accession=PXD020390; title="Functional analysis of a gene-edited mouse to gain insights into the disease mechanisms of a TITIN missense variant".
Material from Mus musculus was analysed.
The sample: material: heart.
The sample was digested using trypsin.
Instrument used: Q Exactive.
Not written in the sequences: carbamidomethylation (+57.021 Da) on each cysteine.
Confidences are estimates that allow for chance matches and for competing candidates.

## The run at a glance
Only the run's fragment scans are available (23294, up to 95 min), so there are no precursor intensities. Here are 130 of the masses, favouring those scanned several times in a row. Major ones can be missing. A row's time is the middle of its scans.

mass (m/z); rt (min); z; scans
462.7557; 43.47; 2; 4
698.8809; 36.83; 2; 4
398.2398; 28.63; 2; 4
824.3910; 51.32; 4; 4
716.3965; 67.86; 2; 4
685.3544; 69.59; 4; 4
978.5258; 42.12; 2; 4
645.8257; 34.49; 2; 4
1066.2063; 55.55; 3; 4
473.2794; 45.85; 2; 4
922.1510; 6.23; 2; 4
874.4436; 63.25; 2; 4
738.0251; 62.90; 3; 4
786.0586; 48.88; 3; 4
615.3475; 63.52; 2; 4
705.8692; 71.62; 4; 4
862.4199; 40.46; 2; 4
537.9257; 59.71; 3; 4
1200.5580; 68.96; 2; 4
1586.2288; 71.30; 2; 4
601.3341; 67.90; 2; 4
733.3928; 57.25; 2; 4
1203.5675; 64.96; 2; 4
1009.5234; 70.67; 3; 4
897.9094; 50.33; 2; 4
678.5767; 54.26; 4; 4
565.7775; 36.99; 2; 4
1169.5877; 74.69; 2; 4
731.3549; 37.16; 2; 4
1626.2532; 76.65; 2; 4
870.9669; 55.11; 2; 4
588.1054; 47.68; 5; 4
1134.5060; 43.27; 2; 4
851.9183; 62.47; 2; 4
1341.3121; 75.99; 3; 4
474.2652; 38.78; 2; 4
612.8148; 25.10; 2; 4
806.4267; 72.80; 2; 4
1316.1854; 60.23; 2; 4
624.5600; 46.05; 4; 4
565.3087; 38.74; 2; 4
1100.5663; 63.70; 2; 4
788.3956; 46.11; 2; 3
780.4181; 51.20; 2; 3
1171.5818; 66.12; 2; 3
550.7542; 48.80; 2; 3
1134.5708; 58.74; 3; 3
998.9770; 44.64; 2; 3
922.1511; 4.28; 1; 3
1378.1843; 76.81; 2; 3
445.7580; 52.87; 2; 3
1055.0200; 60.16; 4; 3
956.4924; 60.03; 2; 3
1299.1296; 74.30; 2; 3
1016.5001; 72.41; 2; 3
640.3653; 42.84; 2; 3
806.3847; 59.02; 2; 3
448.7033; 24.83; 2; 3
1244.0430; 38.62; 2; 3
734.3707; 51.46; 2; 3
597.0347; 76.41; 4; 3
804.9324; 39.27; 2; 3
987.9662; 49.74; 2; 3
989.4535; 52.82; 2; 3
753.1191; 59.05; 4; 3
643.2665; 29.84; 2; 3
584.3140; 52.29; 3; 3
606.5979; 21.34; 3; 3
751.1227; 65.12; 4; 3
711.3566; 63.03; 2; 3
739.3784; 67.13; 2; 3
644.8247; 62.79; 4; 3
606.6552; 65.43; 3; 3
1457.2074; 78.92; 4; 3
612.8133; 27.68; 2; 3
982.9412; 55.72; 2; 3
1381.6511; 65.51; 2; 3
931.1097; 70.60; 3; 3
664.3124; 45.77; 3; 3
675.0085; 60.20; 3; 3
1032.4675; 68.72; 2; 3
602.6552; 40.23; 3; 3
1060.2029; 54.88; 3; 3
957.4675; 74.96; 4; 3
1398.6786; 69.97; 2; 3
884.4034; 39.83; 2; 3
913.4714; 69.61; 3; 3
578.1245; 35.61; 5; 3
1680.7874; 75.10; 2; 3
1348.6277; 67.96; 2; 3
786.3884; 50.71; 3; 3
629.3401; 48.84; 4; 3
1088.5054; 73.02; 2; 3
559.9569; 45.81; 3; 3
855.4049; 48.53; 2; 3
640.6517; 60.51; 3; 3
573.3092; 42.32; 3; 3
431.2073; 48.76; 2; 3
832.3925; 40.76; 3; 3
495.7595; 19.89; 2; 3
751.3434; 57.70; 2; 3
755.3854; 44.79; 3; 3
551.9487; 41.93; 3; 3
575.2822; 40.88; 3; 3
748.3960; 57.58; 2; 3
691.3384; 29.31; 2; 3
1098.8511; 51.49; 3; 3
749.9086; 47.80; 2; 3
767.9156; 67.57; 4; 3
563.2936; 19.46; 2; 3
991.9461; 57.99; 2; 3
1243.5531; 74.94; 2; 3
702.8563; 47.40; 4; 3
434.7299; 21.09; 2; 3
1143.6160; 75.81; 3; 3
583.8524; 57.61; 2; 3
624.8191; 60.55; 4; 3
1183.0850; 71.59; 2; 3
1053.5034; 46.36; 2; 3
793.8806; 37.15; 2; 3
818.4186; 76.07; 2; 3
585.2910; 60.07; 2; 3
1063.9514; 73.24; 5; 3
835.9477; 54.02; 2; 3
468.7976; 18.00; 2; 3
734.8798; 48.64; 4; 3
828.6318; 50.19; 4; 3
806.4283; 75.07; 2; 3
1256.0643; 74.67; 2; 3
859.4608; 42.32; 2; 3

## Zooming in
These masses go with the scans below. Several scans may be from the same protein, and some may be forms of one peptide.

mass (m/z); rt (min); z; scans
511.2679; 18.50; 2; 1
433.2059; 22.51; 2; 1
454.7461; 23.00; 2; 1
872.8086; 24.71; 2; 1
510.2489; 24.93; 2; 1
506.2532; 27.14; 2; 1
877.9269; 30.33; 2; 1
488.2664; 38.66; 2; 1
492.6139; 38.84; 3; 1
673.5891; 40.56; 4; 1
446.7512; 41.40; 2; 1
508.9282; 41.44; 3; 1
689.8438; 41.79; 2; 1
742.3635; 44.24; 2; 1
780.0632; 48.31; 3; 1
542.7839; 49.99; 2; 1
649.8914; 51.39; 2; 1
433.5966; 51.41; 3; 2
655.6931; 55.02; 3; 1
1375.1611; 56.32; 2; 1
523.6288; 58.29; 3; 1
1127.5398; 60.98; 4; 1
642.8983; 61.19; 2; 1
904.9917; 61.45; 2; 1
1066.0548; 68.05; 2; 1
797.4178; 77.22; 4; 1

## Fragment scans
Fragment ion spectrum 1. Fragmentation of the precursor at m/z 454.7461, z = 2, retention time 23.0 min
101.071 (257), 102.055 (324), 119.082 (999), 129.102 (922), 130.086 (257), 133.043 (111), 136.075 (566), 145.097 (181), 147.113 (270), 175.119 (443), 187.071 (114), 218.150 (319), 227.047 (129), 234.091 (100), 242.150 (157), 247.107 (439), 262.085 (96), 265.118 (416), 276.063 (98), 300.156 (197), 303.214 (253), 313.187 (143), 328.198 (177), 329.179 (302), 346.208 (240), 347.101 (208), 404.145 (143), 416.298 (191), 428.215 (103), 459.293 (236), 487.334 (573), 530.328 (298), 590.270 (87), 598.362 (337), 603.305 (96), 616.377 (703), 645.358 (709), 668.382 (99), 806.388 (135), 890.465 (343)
Match: EYEALKR [99%]
Peak annotations:
- a1, 102.055
- imm Y, 136.075
- y1, 175.119
- a2, 265.118
- y2, 303.214
- b3-H2O, 404.145
- y3, 416.298
- y4, 487.334
- y5-H2O, 598.362
- y5, 616.377

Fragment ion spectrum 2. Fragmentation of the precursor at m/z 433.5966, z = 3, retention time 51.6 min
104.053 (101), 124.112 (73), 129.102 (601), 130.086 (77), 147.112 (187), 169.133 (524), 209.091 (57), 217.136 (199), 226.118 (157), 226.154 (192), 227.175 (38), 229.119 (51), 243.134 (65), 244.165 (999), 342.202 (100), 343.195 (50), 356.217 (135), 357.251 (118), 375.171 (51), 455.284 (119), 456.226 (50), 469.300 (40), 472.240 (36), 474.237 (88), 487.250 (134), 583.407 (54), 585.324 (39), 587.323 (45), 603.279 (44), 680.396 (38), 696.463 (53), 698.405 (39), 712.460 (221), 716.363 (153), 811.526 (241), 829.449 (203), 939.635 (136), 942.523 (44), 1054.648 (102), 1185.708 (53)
Match: LMDKVELLLPK [99%]
Peak annotations:
- imm M, 104.053
- y1-H2O, 129.102
- y1-NH3, 130.086
- y1, 147.112
- a2, 217.136
- y2-H2O, 226.154
- int LL, 227.175
- int VE, 229.119
- int EL, 243.134
- y2, 244.165
- int VEL, 342.202
- int DKV, 343.195
- int ELL, 356.217
- y3, 357.251
- int MDK, 375.171
- int VELL, 455.284
- int ELLL, 469.300
- int DKVE, 472.240
- int MDKV, 474.237
- y5, 583.407
- b5, 587.323
- y6, 712.460
- b6, 716.363
- y7, 811.526
- b7, 829.449
- y8, 939.635
- b8, 942.523
- y9, 1054.648
- y10, 1185.708

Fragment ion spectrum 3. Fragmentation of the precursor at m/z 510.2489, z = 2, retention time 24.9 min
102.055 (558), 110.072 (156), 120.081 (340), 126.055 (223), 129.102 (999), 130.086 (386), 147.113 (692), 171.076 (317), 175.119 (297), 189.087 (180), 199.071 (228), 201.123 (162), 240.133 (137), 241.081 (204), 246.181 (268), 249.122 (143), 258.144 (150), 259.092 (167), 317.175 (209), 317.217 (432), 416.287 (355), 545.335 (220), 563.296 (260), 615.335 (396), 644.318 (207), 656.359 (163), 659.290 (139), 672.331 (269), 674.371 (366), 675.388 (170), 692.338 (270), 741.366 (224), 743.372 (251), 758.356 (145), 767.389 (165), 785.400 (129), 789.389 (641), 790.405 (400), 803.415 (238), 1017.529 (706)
Match: ESEEEVAVK [99%]
Peak annotations:
- a1, 102.055
- y1-H2O, 129.102
- y1-NH3, 130.086
- y1, 147.113
- a2, 189.087
- b2-H2O, 199.071
- y2, 246.181
- y3, 317.217
- y4, 416.287
- y5, 545.335
- y6-H2O, 656.359
- y6, 674.371
- y7-H2O, 785.400
- y7, 803.415

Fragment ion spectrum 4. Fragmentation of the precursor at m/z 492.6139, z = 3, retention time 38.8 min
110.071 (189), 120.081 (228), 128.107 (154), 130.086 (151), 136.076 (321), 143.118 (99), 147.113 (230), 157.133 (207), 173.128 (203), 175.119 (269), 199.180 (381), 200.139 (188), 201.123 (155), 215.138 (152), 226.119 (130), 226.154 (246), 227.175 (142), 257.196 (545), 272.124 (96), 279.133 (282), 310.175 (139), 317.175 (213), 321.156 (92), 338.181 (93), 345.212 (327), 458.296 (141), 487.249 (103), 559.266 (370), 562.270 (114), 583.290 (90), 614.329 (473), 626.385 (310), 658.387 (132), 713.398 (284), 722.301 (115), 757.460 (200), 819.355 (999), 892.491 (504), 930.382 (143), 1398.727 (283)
Match: VTGTPKPIVSWYK [90%]
Peak annotations:
- y1-NH3, 130.086
- imm Y, 136.076
- y1, 147.113
- a2, 173.128
- b2, 201.123
- y2, 310.175
- y4, 583.290
- y7, 892.491

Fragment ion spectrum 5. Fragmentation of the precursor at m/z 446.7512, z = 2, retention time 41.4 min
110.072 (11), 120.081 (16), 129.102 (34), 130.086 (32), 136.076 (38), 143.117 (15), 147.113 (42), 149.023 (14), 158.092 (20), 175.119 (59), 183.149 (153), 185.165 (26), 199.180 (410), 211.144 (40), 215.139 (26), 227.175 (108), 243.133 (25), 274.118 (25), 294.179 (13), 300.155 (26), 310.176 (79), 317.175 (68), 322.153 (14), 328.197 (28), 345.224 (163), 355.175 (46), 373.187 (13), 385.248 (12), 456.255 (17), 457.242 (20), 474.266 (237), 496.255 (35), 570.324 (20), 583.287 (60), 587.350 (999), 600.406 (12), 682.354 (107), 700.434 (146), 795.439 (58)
Compared with scan 4, this peptide measures about 583.33 Da lighter. The peaks in common include scan 4's y1, y2 and y4.
Match: PIVSWYK [99%]
Peak annotations:
- y1-H2O, 129.102
- y1-NH3, 130.086
- imm Y, 136.076
- y1, 147.113
- a2, 183.149
- b2, 211.144
- y2, 310.176
- y3, 496.255
- y4, 583.287
- y5, 682.354
- y6, 795.439

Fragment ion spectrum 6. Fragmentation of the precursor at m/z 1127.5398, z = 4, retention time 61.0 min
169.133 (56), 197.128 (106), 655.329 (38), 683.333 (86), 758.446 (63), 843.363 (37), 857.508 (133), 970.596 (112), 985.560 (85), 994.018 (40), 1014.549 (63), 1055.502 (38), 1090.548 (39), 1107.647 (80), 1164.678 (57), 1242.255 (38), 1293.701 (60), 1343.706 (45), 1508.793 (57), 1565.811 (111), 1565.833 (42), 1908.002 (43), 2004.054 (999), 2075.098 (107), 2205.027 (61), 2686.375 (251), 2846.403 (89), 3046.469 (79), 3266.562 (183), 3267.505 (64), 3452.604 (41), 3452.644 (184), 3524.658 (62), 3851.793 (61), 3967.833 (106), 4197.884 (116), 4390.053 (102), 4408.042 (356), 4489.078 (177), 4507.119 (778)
Match: VPLTEDQSNAWGYAECPKEEQAPPMLGSQEGHLVEEVILR [99%]
Peak annotations:
- a2, 169.133
- b2, 197.128
- b6, 655.329
- int PKEEQA, 683.333
- y6, 758.446
- y7, 857.508
- y8, 970.596
- y18-NH3^2, 994.018
- b10, 1055.502
- y9, 1107.647
- y10, 1164.678
- y33^3, 1242.255
- y11, 1293.701
- y24^2, 1343.706
- y13, 1508.793
- y14, 1565.833
- y18, 2004.054
- y19, 2075.098
- y24, 2686.375
- y25, 2846.403
- y27, 3046.469
- y29, 3266.562
- y30, 3452.644
- y35, 3967.833
- y37, 4197.884
- y39-H2O, 4390.053
- y39, 4408.042
- precursor, 4507.119

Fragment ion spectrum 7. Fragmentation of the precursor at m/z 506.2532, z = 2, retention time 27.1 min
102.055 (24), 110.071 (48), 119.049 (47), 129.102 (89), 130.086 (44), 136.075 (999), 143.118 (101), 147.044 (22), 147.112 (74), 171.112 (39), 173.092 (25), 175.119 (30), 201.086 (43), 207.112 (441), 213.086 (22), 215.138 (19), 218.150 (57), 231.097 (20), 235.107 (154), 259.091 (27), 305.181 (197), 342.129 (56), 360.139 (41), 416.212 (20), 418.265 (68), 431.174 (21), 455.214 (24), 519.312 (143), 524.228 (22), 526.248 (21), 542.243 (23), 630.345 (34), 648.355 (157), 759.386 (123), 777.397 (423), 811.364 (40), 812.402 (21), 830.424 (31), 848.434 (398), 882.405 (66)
Match: YAEETLSAK [99%]
Peak annotations:
- imm E, 102.055
- y1-H2O, 129.102
- y1-NH3, 130.086
- imm Y, 136.075
- y1, 147.112
- int AE-CO, 173.092
- int AE, 201.086
- a2, 207.112
- int ET-H2O, 213.086
- int TL, 215.138
- y2, 218.150
- int ET, 231.097
- b2, 235.107
- int EE, 259.091
- y3, 305.181
- int EET-H2O, 342.129
- int EET, 360.139
- y4, 418.265
- int AEET, 431.174
- y5, 519.312
- y6-H2O, 630.345
- y6, 648.355
- y7-H2O, 759.386
- y7, 777.397
- y8-H2O, 830.424
- y8, 848.434

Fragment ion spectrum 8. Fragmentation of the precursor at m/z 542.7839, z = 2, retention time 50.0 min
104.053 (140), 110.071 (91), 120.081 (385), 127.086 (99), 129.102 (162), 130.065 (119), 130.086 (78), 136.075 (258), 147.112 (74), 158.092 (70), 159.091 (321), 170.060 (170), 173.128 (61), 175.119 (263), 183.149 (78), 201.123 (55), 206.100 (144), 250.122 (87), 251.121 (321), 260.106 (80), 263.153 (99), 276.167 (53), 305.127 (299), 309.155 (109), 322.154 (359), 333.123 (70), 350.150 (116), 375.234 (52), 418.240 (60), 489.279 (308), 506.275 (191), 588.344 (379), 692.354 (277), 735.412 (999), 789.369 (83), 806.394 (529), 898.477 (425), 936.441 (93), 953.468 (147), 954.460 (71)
Match: WYFVASVGR [99%]
Peak annotations:
- imm F, 120.081
- imm Y, 136.075
- y1-NH3, 158.092
- imm W, 159.091
- y1, 175.119
- a2, 322.154
- b2, 350.150
- y4, 418.240
- y5, 489.279
- y6, 588.344
- y7, 735.412
- y8, 898.477
Another precursor seems to contribute: MFNWMVTR, charge 2, m/z 542.76; its peaks: y2 276.167, y3 375.234, y4 506.275, y5 692.354, y6 806.394, y7 953.468

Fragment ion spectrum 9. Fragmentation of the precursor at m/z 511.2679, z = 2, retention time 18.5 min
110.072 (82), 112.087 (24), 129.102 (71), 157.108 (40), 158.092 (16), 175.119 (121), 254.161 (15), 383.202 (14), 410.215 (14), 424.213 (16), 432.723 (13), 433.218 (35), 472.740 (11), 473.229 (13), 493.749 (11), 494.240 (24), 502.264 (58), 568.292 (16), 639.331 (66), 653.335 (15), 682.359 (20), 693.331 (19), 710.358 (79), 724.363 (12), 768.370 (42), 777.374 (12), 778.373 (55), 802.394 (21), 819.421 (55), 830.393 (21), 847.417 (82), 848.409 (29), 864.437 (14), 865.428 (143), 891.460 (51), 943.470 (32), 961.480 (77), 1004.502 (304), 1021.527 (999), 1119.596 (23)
Match: RPEAGAAGHR [99%]
Peak annotations:
- imm H, 110.072
- imm R-NH3, 112.087
- y1-H2O, 157.108
- y1-NH3, 158.092
- y1, 175.119
- b2, 254.161
- b3, 383.202
- b9^2, 424.213
- y9^2, 433.218
- b5-NH3, 494.240
- precursor-H2O^2, 502.264
- y6, 568.292
- y7, 639.331
- b7, 653.335
- a8, 682.359
- b8-NH3, 693.331
- b8, 710.358
- y8, 768.370
- a9, 819.421
- b9-NH3, 830.393
- b9, 847.417
- y9-NH3, 848.409
- y9, 865.428
- precursor, 1021.527

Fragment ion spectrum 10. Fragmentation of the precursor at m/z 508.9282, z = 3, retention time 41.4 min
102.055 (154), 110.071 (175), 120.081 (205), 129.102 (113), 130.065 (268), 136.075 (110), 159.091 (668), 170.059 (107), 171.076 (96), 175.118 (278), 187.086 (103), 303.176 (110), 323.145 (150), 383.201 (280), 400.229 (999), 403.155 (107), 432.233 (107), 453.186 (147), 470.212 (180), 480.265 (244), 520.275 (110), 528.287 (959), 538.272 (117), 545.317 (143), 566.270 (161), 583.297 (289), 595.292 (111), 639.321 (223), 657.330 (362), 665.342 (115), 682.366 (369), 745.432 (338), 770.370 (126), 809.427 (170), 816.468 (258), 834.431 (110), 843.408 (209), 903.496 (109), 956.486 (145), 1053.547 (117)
Match: QGHFIVWEGAPGAR [99%]
Peak annotations:
- imm E, 102.055
- imm H, 110.071
- imm F, 120.081
- imm W, 159.091
- y1, 175.118
- y3, 303.176
- b3, 323.145
- y4-NH3, 383.201
- y4, 400.229
- b4-NH3, 453.186
- b4, 470.212
- y6, 528.287
- b5-NH3, 566.270
- b5, 583.297
- y7-H2O, 639.321
- y7, 657.330
- b6-NH3, 665.342
- b6, 682.366
- y8, 843.408
Another precursor seems to contribute: KYEVLSQQPFTLDHAPR, charge 4, m/z 508.02; its peaks: y4 480.265, b4 520.275, y5 595.292, y7 809.427, y8 956.486, y9 1053.547

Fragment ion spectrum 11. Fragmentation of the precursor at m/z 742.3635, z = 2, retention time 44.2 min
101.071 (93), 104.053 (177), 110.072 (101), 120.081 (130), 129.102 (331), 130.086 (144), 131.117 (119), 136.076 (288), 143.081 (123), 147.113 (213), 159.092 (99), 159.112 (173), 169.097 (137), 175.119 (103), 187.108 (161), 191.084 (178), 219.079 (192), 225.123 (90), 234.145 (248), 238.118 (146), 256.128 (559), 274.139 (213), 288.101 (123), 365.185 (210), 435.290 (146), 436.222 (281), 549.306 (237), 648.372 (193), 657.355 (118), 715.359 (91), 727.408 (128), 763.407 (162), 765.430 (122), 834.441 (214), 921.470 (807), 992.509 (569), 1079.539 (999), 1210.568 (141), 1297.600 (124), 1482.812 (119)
Match: VSSMSASADVLAMSK [99%]
Peak annotations:
- imm M, 104.053
- y1-H2O, 129.102
- y1-NH3, 130.086
- y1, 147.113
- a2, 159.112
- b2-H2O, 169.097
- b2, 187.108
- int SM-CO, 191.084
- int SM, 219.079
- y2, 234.145
- b3-H2O, 256.128
- b3, 274.139
- y3, 365.185
- y4, 436.222
- y5, 549.306
- y6, 648.372
- y7, 763.407
- y8, 834.441
- y9, 921.470
- y10, 992.509
- y11, 1079.539
- y13, 1297.600

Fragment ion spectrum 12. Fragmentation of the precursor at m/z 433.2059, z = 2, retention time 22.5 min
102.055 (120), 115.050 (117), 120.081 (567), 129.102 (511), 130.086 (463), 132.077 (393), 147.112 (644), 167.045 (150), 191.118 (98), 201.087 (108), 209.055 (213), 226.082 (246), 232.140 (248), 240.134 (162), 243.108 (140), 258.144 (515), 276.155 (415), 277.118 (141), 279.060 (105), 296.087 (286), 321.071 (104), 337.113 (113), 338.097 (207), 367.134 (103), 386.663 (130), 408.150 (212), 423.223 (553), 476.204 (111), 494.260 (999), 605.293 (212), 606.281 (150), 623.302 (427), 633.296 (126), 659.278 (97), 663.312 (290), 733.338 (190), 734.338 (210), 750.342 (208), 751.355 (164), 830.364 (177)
Match: NQEAFEK [99%]
Peak annotations:
- imm E, 102.055
- imm F, 120.081
- y1-H2O, 129.102
- y1-NH3, 130.086
- y1, 147.112
- int EA, 201.087
- b2-NH3, 226.082
- b2, 243.108
- y2-H2O, 258.144
- y2, 276.155
- int FE, 277.118
- y3, 423.223
- y4, 494.260
- y5-H2O, 605.293
- y5-NH3, 606.281
- y5, 623.302
- y6-NH3, 734.338
- y6, 751.355

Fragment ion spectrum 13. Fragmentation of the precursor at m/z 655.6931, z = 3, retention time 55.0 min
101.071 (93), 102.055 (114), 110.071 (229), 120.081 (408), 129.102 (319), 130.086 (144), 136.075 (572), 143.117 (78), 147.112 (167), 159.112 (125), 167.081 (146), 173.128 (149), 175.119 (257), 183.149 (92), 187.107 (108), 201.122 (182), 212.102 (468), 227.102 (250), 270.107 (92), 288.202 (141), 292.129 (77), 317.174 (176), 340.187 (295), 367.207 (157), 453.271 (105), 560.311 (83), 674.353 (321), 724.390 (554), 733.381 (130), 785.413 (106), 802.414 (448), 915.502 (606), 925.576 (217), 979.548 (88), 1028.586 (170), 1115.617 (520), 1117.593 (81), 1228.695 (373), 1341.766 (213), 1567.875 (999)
Match: VSPNPELLSLLQNAEGKR [90%]
Peak annotations:
- imm Q, 101.071
- imm E, 102.055
- a2, 159.112
- int LS-CO, 173.128
- y1, 175.119
- b2, 187.107
- int LS, 201.122
- int PN, 212.102
- int PE, 227.102
- int PEL, 340.187
- int PELL, 453.271
- y5, 560.311
- y6, 674.353
- y7, 802.414
- y8, 915.502
- y9, 1028.586
- y10, 1115.617
- y11, 1228.695
- y12, 1341.766
- y14, 1567.875

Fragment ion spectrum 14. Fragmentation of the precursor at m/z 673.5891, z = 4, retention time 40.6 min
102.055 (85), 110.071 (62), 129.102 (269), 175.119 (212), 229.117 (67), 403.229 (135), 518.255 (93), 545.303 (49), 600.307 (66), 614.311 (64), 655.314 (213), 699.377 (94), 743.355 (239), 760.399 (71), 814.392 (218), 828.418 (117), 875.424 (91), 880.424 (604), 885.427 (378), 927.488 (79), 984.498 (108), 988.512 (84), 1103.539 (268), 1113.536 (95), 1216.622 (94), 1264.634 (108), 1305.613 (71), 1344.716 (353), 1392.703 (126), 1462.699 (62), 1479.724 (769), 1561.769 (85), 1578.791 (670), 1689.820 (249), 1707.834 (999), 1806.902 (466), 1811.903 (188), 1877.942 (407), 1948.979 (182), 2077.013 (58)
Match: KEIDQEAAVEVSQLRDPQHDLDR [99%]
Peak annotations:
- imm E, 102.055
- imm H, 110.071
- y1, 175.119
- int ID, 229.117
- y3, 403.229
- y4, 518.255
- b5, 614.311
- y5, 655.314
- b6, 743.355
- b7, 814.392
- y7, 880.424
- b8, 885.427
- b9, 984.498
- y19^2, 1103.539
- b10, 1113.536
- y10, 1264.634
- y11, 1392.703
- y12-NH3, 1462.699
- y12, 1479.724
- y13-NH3, 1561.769
- y13, 1578.791
- y14-H2O, 1689.820
- y14, 1707.834
- y15, 1806.902
- b16, 1811.903
- y16, 1877.942
- y17, 1948.979

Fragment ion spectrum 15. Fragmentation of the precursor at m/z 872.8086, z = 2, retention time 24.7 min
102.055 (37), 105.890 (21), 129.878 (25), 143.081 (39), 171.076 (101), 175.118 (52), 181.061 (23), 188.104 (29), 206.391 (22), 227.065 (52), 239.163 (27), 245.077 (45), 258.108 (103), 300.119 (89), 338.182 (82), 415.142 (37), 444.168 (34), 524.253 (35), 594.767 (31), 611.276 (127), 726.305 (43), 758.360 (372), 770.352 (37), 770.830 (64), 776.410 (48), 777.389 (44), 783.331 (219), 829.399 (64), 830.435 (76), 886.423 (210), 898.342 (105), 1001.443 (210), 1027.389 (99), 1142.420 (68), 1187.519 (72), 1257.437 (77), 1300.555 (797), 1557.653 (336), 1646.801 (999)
Match: EDENDDEDGDSGEYR [99%]
Peak annotations:
- a1, 102.055
- y1, 175.118
- b2-H2O, 227.065
- b2, 245.077
- y2, 338.182
- y4, 524.253
- y5, 611.276
- y6, 726.305
- y7, 783.331
- y8, 898.342
- y9, 1027.389
- y10, 1142.420
- y11, 1257.437

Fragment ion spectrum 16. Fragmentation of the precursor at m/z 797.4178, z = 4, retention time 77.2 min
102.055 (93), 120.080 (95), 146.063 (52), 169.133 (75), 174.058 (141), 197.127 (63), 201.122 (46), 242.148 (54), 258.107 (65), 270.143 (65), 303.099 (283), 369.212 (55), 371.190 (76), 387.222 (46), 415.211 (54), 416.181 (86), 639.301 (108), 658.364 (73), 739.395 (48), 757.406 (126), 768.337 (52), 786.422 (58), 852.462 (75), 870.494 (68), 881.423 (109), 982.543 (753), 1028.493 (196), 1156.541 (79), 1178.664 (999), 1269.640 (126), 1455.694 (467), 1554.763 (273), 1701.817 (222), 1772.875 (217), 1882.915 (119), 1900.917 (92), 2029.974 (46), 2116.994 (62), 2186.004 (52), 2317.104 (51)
Match: LSSVIQELLSSEQAFVGELQFLESHHMK [90%]
Peak annotations:
- imm E, 102.055
- imm F, 120.080
- b2, 201.122
- int IQ, 242.148
- int QE, 258.107
- b3-H2O, 270.143
- b4-H2O, 369.212
- int IQE, 371.190
- b4, 387.222
- y3, 415.211
- y5, 639.301
- b7-H2O, 739.395
- b7, 757.406
- y6, 768.337
- b8-H2O, 852.462
- b8, 870.494
- y7, 881.423
- y8, 1028.493
- y9, 1156.541
- y10, 1269.640
- y12, 1455.694
- y13, 1554.763
- y14, 1701.817
- y15, 1772.875
- y16-H2O, 1882.915
- y16, 1900.917
- y17, 2029.974
- y18, 2116.994
- y19-H2O, 2186.004
- y20, 2317.104

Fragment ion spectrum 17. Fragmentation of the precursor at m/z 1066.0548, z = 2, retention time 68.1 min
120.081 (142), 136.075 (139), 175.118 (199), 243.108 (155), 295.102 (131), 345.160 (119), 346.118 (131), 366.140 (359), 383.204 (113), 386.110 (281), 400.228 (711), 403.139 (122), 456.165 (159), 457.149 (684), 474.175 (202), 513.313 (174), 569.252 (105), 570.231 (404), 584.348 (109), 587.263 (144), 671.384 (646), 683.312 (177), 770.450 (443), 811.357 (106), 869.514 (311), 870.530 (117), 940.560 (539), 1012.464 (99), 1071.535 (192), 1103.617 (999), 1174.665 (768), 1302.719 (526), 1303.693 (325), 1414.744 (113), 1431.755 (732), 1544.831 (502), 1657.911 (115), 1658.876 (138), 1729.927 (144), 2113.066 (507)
Match: QNCALLEQAYAVVSALPQR [99%]
Peak annotations:
- imm Y, 136.075
- y1, 175.118
- b2, 243.108
- int CAL, 345.160
- int NCA, 346.118
- y3-NH3, 383.204
- b3-NH3, 386.110
- y3, 400.228
- b3, 403.139
- b4-H2O, 456.165
- b4-NH3, 457.149
- b4, 474.175
- y4, 513.313
- b5-H2O, 569.252
- b5-NH3, 570.231
- y5, 584.348
- b5, 587.263
- y6, 671.384
- b6-NH3, 683.312
- y7, 770.450
- y8, 869.514
- y9, 940.560
- y10, 1103.617
- y11, 1174.665
- y12, 1302.719
- y13-NH3, 1414.744
- y13, 1431.755
- y14, 1544.831
- y15, 1657.911

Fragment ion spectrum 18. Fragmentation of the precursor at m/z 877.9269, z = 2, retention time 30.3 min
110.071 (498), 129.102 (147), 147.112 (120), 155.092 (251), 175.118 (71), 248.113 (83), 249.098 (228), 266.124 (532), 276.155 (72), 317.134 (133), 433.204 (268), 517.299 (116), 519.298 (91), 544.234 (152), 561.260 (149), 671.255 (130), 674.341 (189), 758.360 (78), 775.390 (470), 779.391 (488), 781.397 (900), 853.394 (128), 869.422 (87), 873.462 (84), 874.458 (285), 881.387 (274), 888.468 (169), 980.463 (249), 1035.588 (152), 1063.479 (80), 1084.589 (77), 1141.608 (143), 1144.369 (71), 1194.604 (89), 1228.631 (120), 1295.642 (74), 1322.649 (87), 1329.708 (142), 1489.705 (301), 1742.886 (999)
Match: HQCTSGPIVTLQGNDK [99%]
Peak annotations:
- imm H, 110.071
- y1-H2O, 129.102
- y1, 147.112
- b2-H2O, 248.113
- b2-NH3, 249.098
- b2, 266.124
- y4, 433.204
- y5-NH3, 544.234
- y5, 561.260
- b6, 671.255
- y6, 674.341
- y7-NH3, 758.360
- y7, 775.390
- a8, 853.394
- precursor-NH3^2, 869.422
- y8, 874.458
- b8, 881.387
- b9, 980.463
- b10-H2O, 1063.479
- y10, 1084.589
- y11, 1141.608
- b11, 1194.604
- y12, 1228.631
- b12, 1322.649
- y13, 1329.708
- y14, 1489.705

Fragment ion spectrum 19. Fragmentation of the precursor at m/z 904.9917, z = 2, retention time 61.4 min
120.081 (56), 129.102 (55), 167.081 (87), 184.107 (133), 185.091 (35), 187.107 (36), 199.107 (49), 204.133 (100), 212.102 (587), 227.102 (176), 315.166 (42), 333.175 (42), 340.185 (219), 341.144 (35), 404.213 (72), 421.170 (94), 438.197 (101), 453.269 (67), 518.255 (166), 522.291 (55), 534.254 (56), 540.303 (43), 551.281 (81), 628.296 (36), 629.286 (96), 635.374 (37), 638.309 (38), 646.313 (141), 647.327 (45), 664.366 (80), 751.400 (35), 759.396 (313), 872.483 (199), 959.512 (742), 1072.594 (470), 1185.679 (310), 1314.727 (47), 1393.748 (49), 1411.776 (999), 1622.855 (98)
Relative to scan 13, this peptide measures about 156.09 Da lighter. Shared peaks include that scan's b2. Moved by the same mass: that scan's y5 to 404.213 (y4 here), y6 to 518.255 (y5 here), y7 to 646.313 (y6 here), y8 to 759.396 (y7 here), y9 to 872.483 (y8 here).
Match: VSPNPELLSLLQNAEGK [99%]
Peak annotations:
- y1-H2O, 129.102
- int SP-H2O, 167.081
- int PN-CO, 184.107
- int SP, 185.091
- b2, 187.107
- int PE-CO, 199.107
- y2, 204.133
- int PN, 212.102
- int PE, 227.102
- y3-H2O, 315.166
- y3, 333.175
- int PEL, 340.185
- int NPE, 341.144
- y4, 404.213
- int PNPE, 438.197
- int PELL, 453.269
- y5, 518.255
- int PELLS, 540.303
- int PNPEL, 551.281
- y6-H2O, 628.296
- y6-NH3, 629.286
- y6, 646.313
- int PNPELL, 664.366
- y7, 759.396
- y8, 872.483
- y9, 959.512
- y10, 1072.594
- y11, 1185.679
- y12, 1314.727
- y13, 1411.776
- y15, 1622.855

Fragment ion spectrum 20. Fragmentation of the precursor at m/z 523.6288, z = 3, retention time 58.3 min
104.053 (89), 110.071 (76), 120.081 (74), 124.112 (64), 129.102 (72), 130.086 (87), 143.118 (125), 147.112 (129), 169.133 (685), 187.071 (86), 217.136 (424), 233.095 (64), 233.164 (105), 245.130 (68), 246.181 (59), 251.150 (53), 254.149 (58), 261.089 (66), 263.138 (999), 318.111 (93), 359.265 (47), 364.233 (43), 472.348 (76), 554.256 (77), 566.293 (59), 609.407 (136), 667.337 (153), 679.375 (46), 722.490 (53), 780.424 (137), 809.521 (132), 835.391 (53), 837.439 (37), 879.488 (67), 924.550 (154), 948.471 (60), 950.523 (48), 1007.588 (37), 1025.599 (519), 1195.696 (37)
Match: LMEGITDSLHLLVK [99%]
Peak annotations:
- imm M, 104.053
- imm H, 110.071
- y1-H2O, 129.102
- y1-NH3, 130.086
- y1, 147.112
- a2, 217.136
- b2, 245.130
- y2, 246.181
- int MEG, 318.111
- y3, 359.265
- int LHL, 364.233
- y4, 472.348
- y5, 609.407
- y6, 722.490
- y7, 809.521
- y8, 924.550
- y9-H2O, 1007.588
- y9, 1025.599
- y11, 1195.696

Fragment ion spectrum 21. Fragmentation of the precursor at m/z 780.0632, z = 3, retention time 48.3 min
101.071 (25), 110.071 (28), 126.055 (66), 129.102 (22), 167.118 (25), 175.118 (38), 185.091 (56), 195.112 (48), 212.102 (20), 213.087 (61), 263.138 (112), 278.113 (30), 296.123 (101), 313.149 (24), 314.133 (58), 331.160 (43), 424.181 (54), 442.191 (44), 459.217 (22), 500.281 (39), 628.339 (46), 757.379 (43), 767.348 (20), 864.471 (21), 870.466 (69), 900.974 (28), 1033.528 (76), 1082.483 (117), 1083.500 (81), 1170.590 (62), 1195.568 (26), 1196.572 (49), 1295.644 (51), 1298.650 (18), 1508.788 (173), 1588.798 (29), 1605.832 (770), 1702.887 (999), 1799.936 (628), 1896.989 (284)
Match: DPTQPPPPPLQHYLEQPVER [99%]
Peak annotations:
- imm Q, 101.071
- imm H, 110.071
- int PP-CO, 167.118
- y1, 175.118
- a2, 185.091
- int PP, 195.112
- b2, 213.087
- b3-H2O, 296.123
- b3, 314.133
- b4-H2O, 424.181
- b4, 442.191
- y4, 500.281
- y5, 628.339
- y6, 757.379
- y7, 870.466
- y8, 1033.528
- y9, 1170.590
- y10, 1298.650
- y12, 1508.788
- y13-NH3, 1588.798
- y13, 1605.832
- y14, 1702.887
- y15, 1799.936
- y16, 1896.989

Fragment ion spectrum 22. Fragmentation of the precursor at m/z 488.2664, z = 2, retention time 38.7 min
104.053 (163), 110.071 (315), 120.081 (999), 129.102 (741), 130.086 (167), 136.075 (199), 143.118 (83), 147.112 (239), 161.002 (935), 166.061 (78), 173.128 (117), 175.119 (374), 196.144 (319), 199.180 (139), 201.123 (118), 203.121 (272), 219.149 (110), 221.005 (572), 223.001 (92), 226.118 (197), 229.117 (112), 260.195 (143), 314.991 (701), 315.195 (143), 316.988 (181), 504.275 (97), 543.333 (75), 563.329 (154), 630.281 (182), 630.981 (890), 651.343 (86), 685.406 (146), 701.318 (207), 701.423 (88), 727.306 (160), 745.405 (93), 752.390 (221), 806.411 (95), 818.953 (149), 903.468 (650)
Match: unassigned

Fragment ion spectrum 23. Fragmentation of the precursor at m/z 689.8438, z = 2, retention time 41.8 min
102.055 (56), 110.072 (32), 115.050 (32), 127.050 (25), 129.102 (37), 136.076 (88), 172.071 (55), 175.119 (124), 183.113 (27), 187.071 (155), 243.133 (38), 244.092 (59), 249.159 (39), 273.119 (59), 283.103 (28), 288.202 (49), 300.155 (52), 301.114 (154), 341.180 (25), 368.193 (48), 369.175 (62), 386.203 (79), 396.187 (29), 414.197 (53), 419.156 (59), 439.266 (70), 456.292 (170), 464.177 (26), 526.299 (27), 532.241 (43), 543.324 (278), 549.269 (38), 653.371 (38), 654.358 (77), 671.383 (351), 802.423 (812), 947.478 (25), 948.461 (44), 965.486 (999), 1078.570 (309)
Match: GGGELYMQSPALR [99%]
Peak annotations:
- imm E, 102.055
- b2, 115.050
- imm Y, 136.076
- b3, 172.071
- y1, 175.119
- int GE, 187.071
- int EL, 243.133
- int GGE, 244.092
- a4, 273.119
- b4-H2O, 283.103
- y2, 288.202
- int GEL, 300.155
- b4, 301.114
- a5, 386.203
- b5-H2O, 396.187
- b5, 414.197
- y4-NH3, 439.266
- y4, 456.292
- y5-NH3, 526.299
- y5, 543.324
- y6-H2O, 653.371
- y6-NH3, 654.358
- y6, 671.383
- y7, 802.423
- y8-H2O, 947.478
- y8-NH3, 948.461
- y8, 965.486
- y9, 1078.570

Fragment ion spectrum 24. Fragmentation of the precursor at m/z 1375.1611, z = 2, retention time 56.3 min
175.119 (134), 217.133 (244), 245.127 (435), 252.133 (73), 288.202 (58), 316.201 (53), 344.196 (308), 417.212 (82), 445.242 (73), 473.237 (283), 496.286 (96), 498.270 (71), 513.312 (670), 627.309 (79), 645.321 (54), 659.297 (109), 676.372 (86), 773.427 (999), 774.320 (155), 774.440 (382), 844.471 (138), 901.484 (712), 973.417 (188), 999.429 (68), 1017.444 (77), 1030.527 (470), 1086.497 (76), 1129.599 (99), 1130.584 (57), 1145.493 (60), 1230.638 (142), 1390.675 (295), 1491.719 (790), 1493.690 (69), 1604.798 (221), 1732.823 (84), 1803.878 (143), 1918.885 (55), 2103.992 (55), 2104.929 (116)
Match: ATPFVEGEDAQITCTVEGAPYPQIR [99%]
Peak annotations:
- y1, 175.119
- int PF-CO, 217.133
- int PF, 245.127
- b3-H2O, 252.133
- y2, 288.202
- int PFV, 344.196
- b4, 417.212
- int TPFV, 445.242
- int PFVE, 473.237
- y4-NH3, 496.286
- b5-H2O, 498.270
- y4, 513.312
- b6-H2O, 627.309
- b6, 645.321
- int PFVEGE, 659.297
- y5, 676.372
- y6, 773.427
- y7, 844.471
- y8, 901.484
- b10-H2O, 999.429
- b10, 1017.444
- y9, 1030.527
- y10, 1129.599
- b11, 1145.493
- y11, 1230.638
- y12, 1390.675
- y13, 1491.719
- y14, 1604.798
- y16, 1803.878

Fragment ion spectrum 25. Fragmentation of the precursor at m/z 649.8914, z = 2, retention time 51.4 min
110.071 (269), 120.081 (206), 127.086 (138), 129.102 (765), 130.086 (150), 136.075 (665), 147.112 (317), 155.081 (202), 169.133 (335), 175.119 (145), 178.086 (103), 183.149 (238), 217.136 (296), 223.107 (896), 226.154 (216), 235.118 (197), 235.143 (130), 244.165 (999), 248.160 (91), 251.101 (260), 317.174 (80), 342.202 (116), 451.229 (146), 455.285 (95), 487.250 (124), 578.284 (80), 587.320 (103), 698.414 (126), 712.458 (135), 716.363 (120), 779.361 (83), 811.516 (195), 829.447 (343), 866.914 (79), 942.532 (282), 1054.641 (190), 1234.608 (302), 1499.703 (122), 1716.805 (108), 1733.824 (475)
The same neutral mass as scan 2, at another charge and at about the same time. The peaks in common include that scan's b5, b6, b7, b8, y1, y2, y6 and y9.
Match: LMDKVELLLPK [99%]
Peak annotations:
- y1-H2O, 129.102
- y1-NH3, 130.086
- y1, 147.112
- a2, 217.136
- y2-H2O, 226.154
- y2, 244.165
- int VEL, 342.202
- int VELL, 455.285
- b5, 587.320
- y6, 712.458
- b6, 716.363
- b7, 829.447
- b8, 942.532
- y9, 1054.641

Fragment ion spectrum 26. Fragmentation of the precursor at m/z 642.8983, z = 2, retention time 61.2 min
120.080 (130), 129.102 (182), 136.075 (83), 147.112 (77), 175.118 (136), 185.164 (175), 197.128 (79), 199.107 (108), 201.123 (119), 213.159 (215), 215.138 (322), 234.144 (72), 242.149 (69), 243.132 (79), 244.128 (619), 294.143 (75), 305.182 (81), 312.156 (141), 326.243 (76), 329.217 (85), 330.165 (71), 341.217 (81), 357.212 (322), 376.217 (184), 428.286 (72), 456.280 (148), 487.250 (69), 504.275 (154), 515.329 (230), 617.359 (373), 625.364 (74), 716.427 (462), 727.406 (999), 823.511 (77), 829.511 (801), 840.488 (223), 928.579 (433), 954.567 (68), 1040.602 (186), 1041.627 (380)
Match: SGVLVLVIQAASK [99%]
Peak annotations:
- y1-H2O, 129.102
- y1, 147.112
- int VL-CO, 185.164
- int VL, 213.159
- y2, 234.144
- int IQ, 242.149
- b3, 244.128
- y3, 305.182
- int LVL, 326.243
- a4, 329.217
- int VIQ, 341.217
- b4, 357.212
- y4, 376.217
- a5, 428.286
- b5, 456.280
- y5-NH3, 487.250
- y5, 504.275
- y6, 617.359
- y7, 716.427
- y8, 829.511
- y9, 928.579

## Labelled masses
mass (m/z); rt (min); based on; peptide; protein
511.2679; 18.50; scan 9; RPEAGAAGHR; Papln
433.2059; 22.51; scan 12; NQEAFEK; Obscn
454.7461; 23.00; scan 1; EYEALKR; Obscn
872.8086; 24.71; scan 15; EDENDDEDGDSGEYR; Hrc
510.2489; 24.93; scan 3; ESEEEVAVK; Hrc
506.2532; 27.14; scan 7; YAEETLSAK; Obscn
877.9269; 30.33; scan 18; HQCTSGPIVTLQGNDK; Synpo2
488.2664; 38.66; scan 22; unknown; -
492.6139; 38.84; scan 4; VTGTPKPIVSWYK; Obscn
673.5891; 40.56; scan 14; KEIDQEAAVEVSQLRDPQHDLDR; Uqcrfs1
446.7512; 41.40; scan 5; PIVSWYK; Obscn
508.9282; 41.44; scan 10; QGHFIVWEGAPGAR; Obscn
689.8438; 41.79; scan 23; GGGELYMQSPALR; Obscn
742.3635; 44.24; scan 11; VSSMSASADVLAMSK; Uqcrfs1
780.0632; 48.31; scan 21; DPTQPPPPPLQHYLEQPVER; Obscn
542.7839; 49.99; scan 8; WYFVASVGR; Papln
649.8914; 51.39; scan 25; LMDKVELLLPK; Mpc2
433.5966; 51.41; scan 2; LMDKVELLLPK; Mpc2
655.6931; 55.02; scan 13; VSPNPELLSLLQNAEGKR; Synpo2
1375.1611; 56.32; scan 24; ATPFVEGEDAQITCTVEGAPYPQIR; Obscn
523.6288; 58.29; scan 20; LMEGITDSLHLLVK; Synpo2
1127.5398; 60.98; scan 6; VPLTEDQSNAWGYAECPKEEQAPPMLGSQEGHLVEEVILR; Synpo2
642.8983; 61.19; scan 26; SGVLVLVIQAASK; Obscn
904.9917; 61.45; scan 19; VSPNPELLSLLQNAEGK; Synpo2
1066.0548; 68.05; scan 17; QNCALLEQAYAVVSALPQR; Obscn
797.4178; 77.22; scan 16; LSSVIQELLSSEQAFVGELQFLESHHMK; Obscn

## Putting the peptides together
- Scans 1, 4, 5, 7, 10, 12, 16, 17, 21, 23, 24 and 26: 12 peptides of Obscurin (Obscn, A2AAJ9). These scans cover residues 6643-6670, 6723-6729, 6756-6784, 6804-6822, 6848-6861, 6986-6998, 7065-7089, 7111-7123, 7142-7154 and 8634-8640 of its 8886 residues.
- Scans 3 and 15: 2 peptides of Histidine rich calcium binding protein (Hrc, G5E8J6). These scans cover residues 262-276 and 420-428 of its 738 residues.
- Scans 6, 13, 18, 19 and 20: 5 peptides of Synaptopodin-2 (Synpo2, Q91YE8). These scans cover residues 72-85, 140-179, 202-217 and 696-713 of its 1087 residues.
- Scans 8 and 9: 2 peptides of Papilin (Papln, Q9EPX2). These scans cover residues 766-774 and 808-817 of its 1280 residues.
- Scans 11 and 14: 2 peptides of Cytochrome b-c1 complex subunit Rieske, mitochondrial (Uqcrfs1, Q9CR68). These scans cover residues 137-151 and 182-204 of its 274 residues.